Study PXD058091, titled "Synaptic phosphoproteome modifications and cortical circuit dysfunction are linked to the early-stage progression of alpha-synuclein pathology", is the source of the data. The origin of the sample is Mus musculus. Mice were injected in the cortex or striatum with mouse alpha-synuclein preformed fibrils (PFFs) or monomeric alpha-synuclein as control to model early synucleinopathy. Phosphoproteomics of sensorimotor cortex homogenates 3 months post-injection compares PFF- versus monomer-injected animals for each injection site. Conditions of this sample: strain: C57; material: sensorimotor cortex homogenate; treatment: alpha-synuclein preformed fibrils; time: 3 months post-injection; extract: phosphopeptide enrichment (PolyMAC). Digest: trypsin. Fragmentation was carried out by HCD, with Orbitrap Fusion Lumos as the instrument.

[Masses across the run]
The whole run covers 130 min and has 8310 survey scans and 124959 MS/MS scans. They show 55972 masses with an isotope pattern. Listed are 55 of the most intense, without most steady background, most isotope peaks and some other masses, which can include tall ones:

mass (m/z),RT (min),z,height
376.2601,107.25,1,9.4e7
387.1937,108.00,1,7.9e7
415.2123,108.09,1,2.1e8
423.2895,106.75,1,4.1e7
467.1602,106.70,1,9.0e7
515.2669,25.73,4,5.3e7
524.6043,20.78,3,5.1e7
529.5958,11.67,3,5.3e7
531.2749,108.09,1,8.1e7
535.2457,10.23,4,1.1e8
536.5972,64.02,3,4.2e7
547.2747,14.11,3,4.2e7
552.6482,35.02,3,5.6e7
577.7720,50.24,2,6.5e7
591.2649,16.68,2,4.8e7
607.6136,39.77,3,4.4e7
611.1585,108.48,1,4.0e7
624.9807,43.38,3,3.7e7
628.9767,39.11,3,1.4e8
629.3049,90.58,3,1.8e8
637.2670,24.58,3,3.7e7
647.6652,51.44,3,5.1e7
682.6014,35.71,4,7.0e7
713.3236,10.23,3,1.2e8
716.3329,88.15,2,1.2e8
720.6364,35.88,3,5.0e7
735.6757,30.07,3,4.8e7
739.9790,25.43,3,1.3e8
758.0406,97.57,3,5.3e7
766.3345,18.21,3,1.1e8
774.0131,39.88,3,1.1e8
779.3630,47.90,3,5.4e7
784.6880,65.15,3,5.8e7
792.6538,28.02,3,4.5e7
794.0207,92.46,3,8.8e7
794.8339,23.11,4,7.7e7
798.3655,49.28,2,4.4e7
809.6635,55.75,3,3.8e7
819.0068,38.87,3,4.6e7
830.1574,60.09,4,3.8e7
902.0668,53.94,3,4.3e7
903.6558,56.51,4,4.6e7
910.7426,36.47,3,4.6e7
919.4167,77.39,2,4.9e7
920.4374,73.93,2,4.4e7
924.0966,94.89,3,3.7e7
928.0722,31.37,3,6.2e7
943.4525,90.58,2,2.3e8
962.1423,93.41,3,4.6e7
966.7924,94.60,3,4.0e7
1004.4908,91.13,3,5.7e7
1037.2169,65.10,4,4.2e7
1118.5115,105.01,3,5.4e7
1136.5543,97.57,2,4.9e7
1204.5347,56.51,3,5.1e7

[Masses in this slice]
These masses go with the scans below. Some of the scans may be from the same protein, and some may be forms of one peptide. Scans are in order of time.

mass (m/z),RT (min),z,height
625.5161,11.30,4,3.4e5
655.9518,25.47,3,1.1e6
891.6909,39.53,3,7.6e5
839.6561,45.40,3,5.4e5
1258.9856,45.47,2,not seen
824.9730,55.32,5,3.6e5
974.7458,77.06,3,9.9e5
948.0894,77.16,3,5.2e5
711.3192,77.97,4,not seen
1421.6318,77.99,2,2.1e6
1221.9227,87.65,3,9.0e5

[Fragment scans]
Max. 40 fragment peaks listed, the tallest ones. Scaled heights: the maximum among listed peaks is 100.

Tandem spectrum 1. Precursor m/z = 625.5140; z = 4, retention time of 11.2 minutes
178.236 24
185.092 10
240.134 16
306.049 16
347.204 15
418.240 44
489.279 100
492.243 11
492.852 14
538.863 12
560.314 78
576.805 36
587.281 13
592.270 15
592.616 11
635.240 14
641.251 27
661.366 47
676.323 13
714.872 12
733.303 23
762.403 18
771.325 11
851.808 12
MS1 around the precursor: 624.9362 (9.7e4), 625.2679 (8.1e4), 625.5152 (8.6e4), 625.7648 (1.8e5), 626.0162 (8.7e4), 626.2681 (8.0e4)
Ions assigned: 347.204 = y3 | 418.240 = y4 | 489.279 = y5 | 492.852 = b14+++ | 560.314 = y6 | 661.366 = y7 | 733.303 = b15-H3PO4++ | 762.403 = y8
Candidate peptides:
- HS[Phospho]DSGSDSKHDATASSSTTAAATAR, probability 25%
- HSDSGS[Phospho]DSKHDATASSSTTAAATAR, probability 15%
- HSDSGSDS[Phospho]KHDATASSSTTAAATAR, probability 10%
- HSDS[Phospho]GSDSKHDATASSSTTAAATAR, probability 10%
Localization is not certain.
Source protein: Protein bassoon (Bsn, O88737), if the peptide is right

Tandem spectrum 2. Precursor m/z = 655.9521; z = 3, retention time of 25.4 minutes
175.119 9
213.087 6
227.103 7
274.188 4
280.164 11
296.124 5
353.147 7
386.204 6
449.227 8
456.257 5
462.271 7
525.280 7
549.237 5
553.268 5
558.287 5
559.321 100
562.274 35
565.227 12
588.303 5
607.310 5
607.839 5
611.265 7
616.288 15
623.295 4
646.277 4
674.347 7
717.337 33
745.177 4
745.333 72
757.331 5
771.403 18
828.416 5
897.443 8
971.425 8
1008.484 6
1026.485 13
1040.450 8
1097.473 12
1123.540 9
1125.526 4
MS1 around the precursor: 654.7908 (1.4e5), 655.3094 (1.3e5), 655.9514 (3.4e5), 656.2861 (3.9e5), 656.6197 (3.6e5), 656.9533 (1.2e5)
Ions assigned: 175.119 = y1 | 213.087 = int. PD | 227.103 = int. EP | 274.188 = y2 | 280.164 = y5++ | 386.204 = y7++ | 449.227 = y9-H3PO4++ | 456.257 = b4 | 462.271 = y4 | 549.237 = b10-H3PO4++ | 559.321 = y5 | 562.274 = y11-H3PO4++ | 611.265 = y11++ | 616.288 = b5 | 623.295 = parent-H3PO4+++ | 674.347 = y6 | 717.337 = a6 | 745.333 = b6 | 771.403 = y7 | 828.416 = y8 | 897.443 = y9-H3PO4 | 971.425 = b8 | 1026.485 = y10-H3PO4 | 1040.450 = b9-H3PO4 | 1097.473 = b10-H3PO4 | 1123.540 = y11-H3PO4
Candidate peptides:
- LRDAC[Carbamidomethyl]EPES[Phospho]GPDPSTVR, probability 99%
Source protein: Protein bassoon (Bsn, O88737)

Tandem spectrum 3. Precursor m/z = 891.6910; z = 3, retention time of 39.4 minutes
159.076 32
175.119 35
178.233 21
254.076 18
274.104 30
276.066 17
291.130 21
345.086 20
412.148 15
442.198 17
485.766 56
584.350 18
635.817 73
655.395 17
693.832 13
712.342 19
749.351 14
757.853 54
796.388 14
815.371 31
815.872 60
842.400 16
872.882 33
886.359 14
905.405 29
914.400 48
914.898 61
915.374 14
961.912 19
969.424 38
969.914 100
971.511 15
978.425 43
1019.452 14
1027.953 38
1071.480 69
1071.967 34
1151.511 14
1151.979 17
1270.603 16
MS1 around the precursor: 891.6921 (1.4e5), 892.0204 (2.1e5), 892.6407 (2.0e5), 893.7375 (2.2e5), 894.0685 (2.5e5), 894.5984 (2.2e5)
Ions assigned: 159.076 = b2 | 175.119 = y1 | 274.104 = b3 | 276.066 = int. DC[Carbamidomethyl] | 485.766 = y7++ | 635.817 = y10++ | 655.395 = y5 | 757.853 = y12++ | 815.371 = y13++ | 815.872 = y13++ isotope | 872.882 = y14++ | 914.400 = y15-H3PO4++ | 914.898 = y15-H3PO4++ isotope | 978.425 = y16-H3PO4++ | 1027.953 = y17-H3PO4++ | 1071.480 = y18-H3PO4++
Candidate peptides:
- SADC[Carbamidomethyl]SVQT[Phospho]DDEDNADWEQPVRR, probability 99%
Source protein: Protein bassoon (Bsn, O88737)

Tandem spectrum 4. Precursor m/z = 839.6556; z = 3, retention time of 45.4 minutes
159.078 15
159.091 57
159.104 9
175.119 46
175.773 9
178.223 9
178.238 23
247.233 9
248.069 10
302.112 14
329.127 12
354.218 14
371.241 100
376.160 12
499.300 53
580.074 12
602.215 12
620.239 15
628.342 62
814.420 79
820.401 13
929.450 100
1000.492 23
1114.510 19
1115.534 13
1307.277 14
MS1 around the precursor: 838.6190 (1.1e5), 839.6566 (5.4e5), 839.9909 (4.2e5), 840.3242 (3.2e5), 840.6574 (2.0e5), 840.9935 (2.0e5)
Relative to scan 3, this peptide measures about 156.11 Da lighter. The peaks in common include scan 3's b2 and y1. Moved by the same mass: that scan's y5 to 499.300 (y4 here).
Ions assigned: 159.078 = b2 | 159.091 = Imm-W | 175.119 = y1 | 248.069 = int. C[Carbamidomethyl]S | 302.112 = int. DW | 354.218 = y3-NH3 | 371.241 = y3 | 499.300 = y4 | 602.215 = b6-H2O | 620.239 = b6 | 628.342 = y5 | 814.420 = y6 | 929.450 = y7 | 1000.492 = y8
Candidate peptides:
- SADC[Carbamidomethyl]SVQT[Phospho]DDEDNADWEQPVR, probability 65%
- SADC[Carbamidomethyl]S[Phospho]VQTDDEDNADWEQPVR, probability 30%
Localization is not certain.
Source protein: Protein bassoon (Bsn, O88737)

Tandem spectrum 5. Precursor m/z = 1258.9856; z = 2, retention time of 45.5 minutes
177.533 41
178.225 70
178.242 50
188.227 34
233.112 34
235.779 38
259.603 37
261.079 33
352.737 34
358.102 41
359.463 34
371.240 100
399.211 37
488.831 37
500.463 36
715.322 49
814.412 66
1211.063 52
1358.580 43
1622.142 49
Ions assigned: 371.240 = y3 | 814.412 = y6 | 1358.580 = y11
Candidate peptides:
- S[Phospho]ADC[Carbamidomethyl]SVQTDDEDNADWEQPVR, probability 40%
- SADC[Carbamidomethyl]SVQT[Phospho]DDEDNADWEQPVR, probability 10%
- SADC[Carbamidomethyl]S[Phospho]VQTDDEDNADWEQPVR, probability 10%
Localization is not certain.
Source protein: Protein bassoon (Bsn, O88737), if the peptide is right

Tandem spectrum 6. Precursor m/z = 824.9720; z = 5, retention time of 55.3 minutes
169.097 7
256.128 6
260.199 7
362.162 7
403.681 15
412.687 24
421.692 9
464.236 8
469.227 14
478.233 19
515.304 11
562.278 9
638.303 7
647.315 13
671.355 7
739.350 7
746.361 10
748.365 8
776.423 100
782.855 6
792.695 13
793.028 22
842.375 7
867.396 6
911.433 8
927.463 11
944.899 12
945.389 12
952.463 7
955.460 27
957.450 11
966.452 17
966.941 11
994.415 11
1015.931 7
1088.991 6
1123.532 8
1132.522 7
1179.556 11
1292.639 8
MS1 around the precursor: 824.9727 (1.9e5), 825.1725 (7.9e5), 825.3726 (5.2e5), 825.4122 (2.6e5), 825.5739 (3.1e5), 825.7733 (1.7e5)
Ions assigned: 169.097 = int. PA | 256.128 = int. PAS | 362.162 = b7-H2O++ | 412.687 = b8-H2O++ | 421.692 = b8++ | 469.227 = b9-H2O++ | 478.233 = b9++ | 515.304 = y4 | 562.278 = b11++ | 647.315 = b13-H2O++ | 671.355 = y6-H3PO4 | 739.350 = b15-H2O++ | 748.365 = b15++ | 793.028 = b24+++ | 842.375 = b8 | 867.396 = y16-H3PO4++ | 927.463 = a9 | 955.460 = b9 | 966.452 = y18-H3PO4++ | 1088.991 = y21-H3PO4++ | 1132.522 = y22-H3PO4++
Candidate peptides:
- SRGEHSSTLPASTPSYTSGTSPTSLSSLEEDSDSS[Phospho]PSRR, probability 60%
- SRGEHSSTLPASTPSYTSGTSPTSLSSLEEDSDS[Phospho]SPSRR, probability 10%
Localization is not certain.
Source protein: Protein bassoon (Bsn, O88737), if the peptide is right

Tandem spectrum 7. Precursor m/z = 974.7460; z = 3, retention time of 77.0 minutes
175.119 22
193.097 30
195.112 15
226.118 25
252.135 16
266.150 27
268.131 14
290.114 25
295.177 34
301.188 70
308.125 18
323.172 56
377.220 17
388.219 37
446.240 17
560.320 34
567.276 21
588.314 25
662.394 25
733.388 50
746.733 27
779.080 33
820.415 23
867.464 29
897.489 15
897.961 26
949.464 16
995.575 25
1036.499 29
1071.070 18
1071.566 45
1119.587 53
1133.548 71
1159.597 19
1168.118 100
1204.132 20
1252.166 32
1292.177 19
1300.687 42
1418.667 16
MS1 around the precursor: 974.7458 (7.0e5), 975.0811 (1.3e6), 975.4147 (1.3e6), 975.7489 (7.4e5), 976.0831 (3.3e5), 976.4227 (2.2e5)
Ions assigned: 193.097 = a2 | 290.114 = b3-H2O | 301.188 = y3 | 308.125 = b3 | 388.219 = y4 | 567.276 = y11++ | 733.388 = y7 | 820.415 = y8 | 949.464 = y9 | 1036.499 = y10 | 1133.548 = y11
Candidate peptides:
- GYSYFTGSS[Phospho]PPLS[Phospho]PSTPSESPTFSPGK, probability 45%
- GYSYFTGS[Phospho]SPPLS[Phospho]PSTPSESPTFSPGK, probability 10%
- GYSYFT[Phospho]GSSPPLS[Phospho]PSTPSESPTFSPGK, probability 10%
- GYSYFTGS[Phospho]S[Phospho]PPLSPSTPSESPTFSPGK, probability 5%
Localization is not certain.
Source protein: Protein bassoon (Bsn, O88737), if the peptide is right

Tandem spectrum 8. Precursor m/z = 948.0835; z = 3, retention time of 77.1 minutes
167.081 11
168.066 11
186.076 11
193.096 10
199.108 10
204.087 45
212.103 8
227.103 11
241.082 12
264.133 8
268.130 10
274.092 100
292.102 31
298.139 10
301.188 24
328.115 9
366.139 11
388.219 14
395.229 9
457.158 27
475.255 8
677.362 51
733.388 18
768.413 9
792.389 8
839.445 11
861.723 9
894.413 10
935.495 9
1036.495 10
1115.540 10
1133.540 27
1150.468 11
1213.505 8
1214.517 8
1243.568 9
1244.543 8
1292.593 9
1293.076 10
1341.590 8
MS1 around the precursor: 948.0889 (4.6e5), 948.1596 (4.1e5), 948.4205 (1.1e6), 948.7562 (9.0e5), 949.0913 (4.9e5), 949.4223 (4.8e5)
Ions assigned: 193.096 = a2 | 301.188 = y3 | 388.219 = y4 | 733.388 = y7 | 1036.495 = y10 | 1115.540 = y11-H2O | 1133.540 = y11
Candidate peptides:
- GYSYFTGSSPPLS[Phospho]PSTPSESPTFSPGK, probability 10%
- GYSYFTGSS[Phospho]PPLSPSTPSESPTFSPGK, probability 10%
- GYSY[Phospho]FTGSSPPLSPSTPSESPTFSPGK, probability 10%
- GYSYFTGSSPPLSPST[Phospho]PSESPTFSPGK, probability 10%
Localization is not certain.
Source protein: Protein bassoon (Bsn, O88737), if the peptide is right

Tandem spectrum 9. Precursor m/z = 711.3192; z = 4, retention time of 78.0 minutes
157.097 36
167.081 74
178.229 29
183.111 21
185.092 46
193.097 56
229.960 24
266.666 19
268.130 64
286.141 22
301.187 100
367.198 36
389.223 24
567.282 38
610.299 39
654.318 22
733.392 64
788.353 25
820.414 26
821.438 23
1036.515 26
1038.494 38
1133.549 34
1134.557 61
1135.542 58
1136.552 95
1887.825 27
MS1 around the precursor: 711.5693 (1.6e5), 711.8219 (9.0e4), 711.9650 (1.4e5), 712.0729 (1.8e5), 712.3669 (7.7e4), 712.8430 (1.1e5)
Ions assigned: 268.130 = int. PST-H2O | 286.141 = int. PST | 301.187 = y3 | 367.198 = y7++ | 567.282 = y11++ | 733.392 = y7 | 820.414 = y8 | 1036.515 = y10 | 1133.549 = y11
Candidate peptides:
- GY[Phospho]SYFTGSSPPLSPSTPSESPTFSPGK, probability 15%
- GYSY[Phospho]FTGSSPPLSPSTPSESPTFSPGK, probability 15%
- GYSYFTGSS[Phospho]PPLSPSTPSESPTFSPGK, probability 10%
- GYSYFTGSSPPLS[Phospho]PSTPSESPTFSPGK, probability 10%
Localization is not certain.
Source protein: Protein bassoon (Bsn, O88737), if the peptide is right

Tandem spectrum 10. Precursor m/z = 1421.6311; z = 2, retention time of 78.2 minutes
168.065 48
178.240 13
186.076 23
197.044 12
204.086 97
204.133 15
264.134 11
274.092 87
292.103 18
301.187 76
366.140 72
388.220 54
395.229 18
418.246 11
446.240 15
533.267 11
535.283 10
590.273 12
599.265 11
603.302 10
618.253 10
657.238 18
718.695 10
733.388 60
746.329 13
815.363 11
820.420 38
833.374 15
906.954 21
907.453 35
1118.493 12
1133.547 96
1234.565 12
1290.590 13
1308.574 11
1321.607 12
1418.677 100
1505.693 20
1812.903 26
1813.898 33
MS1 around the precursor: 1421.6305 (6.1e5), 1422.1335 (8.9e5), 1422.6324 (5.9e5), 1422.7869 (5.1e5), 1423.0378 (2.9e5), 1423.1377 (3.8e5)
Ions assigned: 204.133 = y2 | 301.187 = y3 | 388.220 = y4 | 395.229 = int. PPLS | 535.283 = y5 | 599.265 = int. PSTPSE | 618.253 = b5 | 733.388 = y7 | 820.420 = y8 | 906.954 = y18++ | 907.453 = y18++ isotope | 1133.547 = y11 | 1418.677 = y14 | 1505.693 = y15 | 1812.903 = y18 | 1813.898 = y18 isotope
Candidate peptides:
- GYSYFTGSS[Phospho]PPLSPSTPSESPTFSPGK, probability 55%
- GYSYFTGS[Phospho]SPPLSPSTPSESPTFSPGK, probability 15%
- GYSYFT[Phospho]GSSPPLSPSTPSESPTFSPGK, probability 10%
Localization is not certain.
Source protein: Protein bassoon (Bsn, O88737)

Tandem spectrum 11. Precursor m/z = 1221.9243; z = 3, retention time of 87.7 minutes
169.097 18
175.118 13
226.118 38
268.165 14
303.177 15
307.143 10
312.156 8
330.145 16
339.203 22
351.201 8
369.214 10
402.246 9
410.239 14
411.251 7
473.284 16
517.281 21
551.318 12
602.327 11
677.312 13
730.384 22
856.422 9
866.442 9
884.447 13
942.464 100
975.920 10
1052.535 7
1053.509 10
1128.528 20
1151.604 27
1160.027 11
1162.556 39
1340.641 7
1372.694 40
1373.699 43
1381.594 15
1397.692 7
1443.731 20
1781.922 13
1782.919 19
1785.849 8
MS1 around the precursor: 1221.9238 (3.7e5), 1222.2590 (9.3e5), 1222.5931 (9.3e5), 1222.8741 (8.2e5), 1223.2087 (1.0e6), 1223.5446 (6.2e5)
Ions assigned: 307.143 = y2 | 339.203 = int. PQI | 410.239 = int. PQIA | 517.281 = y4 | 677.312 = y5 | 1162.556 = y10 | 1372.694 = y12 | 1373.699 = y12 isotope | 1443.731 = y13 | 1781.922 = y16 | 1782.919 = y16 isotope
Candidate peptides:
- S[Phospho]PSVSPDRGSTPTSPYSVPQIAPLPSSTLC[Carbamidomethyl]PIC[Carbamidomethyl]K, probability 35%
- SPSVS[Phospho]PDRGSTPTSPYSVPQIAPLPSSTLC[Carbamidomethyl]PIC[Carbamidomethyl]K, probability 15%
Localization is not certain.
Source protein: Protein bassoon (Bsn, O88737), if the peptide is right

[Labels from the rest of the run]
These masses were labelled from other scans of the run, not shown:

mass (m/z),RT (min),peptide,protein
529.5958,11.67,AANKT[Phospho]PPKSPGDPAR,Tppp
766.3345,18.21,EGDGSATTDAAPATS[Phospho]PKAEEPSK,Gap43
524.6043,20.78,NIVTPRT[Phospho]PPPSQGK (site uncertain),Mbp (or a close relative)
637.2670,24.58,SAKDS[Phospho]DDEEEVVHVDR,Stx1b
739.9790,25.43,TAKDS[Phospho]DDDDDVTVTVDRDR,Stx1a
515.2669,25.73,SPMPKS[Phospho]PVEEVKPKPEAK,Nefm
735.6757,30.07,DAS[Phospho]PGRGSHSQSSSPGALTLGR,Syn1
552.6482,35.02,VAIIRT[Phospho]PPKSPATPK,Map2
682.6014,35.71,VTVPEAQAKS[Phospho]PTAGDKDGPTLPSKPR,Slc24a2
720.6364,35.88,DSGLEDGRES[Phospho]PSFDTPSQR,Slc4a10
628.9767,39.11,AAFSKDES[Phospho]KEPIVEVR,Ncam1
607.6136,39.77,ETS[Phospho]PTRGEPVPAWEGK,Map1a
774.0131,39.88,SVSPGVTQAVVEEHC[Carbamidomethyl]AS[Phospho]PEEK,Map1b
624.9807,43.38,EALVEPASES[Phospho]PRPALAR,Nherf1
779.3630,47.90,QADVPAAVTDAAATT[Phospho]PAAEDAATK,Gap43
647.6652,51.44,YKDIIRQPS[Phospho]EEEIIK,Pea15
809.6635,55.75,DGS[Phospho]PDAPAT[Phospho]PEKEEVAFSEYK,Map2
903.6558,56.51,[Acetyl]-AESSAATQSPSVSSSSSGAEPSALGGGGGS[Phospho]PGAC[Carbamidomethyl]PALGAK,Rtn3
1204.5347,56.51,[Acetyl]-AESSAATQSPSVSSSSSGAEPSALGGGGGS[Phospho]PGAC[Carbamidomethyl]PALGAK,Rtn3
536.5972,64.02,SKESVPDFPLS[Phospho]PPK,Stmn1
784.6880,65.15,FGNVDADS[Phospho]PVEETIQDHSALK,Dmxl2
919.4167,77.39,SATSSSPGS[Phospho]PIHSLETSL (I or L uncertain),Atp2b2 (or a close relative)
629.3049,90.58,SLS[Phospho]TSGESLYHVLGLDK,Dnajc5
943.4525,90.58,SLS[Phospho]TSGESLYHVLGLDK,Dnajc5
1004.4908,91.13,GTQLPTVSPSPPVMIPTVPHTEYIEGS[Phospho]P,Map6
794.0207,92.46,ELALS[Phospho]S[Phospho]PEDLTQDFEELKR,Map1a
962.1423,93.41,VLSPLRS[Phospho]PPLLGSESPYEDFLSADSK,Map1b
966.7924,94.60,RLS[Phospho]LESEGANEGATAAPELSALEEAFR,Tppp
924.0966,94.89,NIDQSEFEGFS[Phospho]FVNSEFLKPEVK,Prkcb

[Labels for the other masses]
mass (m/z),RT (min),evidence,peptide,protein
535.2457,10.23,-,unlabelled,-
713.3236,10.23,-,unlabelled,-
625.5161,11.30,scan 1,HS[Phospho]DSGSDSKHDATASSSTTAAATAR (only a guess),"Bsn, if the peptide is right"
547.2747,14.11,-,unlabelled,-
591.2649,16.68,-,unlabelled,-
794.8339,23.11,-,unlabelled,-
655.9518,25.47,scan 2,LRDAC[Carbamidomethyl]EPES[Phospho]GPDPSTVR,Bsn
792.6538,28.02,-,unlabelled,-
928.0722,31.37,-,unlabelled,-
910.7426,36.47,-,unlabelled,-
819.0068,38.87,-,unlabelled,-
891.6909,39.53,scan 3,SADC[Carbamidomethyl]SVQT[Phospho]DDEDNADWEQPVRR,Bsn
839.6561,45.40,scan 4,SADC[Carbamidomethyl]SVQT[Phospho]DDEDNADWEQPVR (site uncertain),Bsn
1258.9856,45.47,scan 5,S[Phospho]ADC[Carbamidomethyl]SVQTDDEDNADWEQPVR (only a guess),"Bsn, if the peptide is right"
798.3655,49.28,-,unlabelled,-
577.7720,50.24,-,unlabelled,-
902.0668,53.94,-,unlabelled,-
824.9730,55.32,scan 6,SRGEHSSTLPASTPSYTSGTSPTSLSSLEEDSDSS[Phospho]PSRR (uncertain),"Bsn, if the peptide is right"
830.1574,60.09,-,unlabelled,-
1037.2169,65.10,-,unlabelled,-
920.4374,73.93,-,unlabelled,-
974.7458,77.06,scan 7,GYSYFTGSS[Phospho]PPLS[Phospho]PSTPSESPTFSPGK (only a guess),"Bsn, if the peptide is right"
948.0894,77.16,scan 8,GYSYFTGSSPPLS[Phospho]PSTPSESPTFSPGK (only a guess),"Bsn, if the peptide is right"
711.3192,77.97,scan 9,GY[Phospho]SYFTGSSPPLSPSTPSESPTFSPGK (only a guess),"Bsn, if the peptide is right"
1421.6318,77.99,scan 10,GYSYFTGSS[Phospho]PPLSPSTPSESPTFSPGK (site uncertain),Bsn
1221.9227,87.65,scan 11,S[Phospho]PSVSPDRGSTPTSPYSVPQIAPLPSSTLC[Carbamidomethyl]PIC[Carbamidomethyl]K (only a guess),"Bsn, if the peptide is right"
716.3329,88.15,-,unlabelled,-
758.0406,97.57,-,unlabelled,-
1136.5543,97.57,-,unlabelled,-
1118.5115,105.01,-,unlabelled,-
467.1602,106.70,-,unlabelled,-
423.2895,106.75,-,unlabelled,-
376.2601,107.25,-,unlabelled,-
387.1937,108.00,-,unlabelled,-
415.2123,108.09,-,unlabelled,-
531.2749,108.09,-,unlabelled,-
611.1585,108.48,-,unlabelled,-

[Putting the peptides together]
- Scans 2, 3, 4 and 10: 4 peptides of Protein bassoon (Bsn, O88737). These scans cover residues 1474-1500, 2570-2586 and 2615-2636 of its 3942 residues. Scans 1, 5, 6, 7, 8, 9 and 11 may belong here too.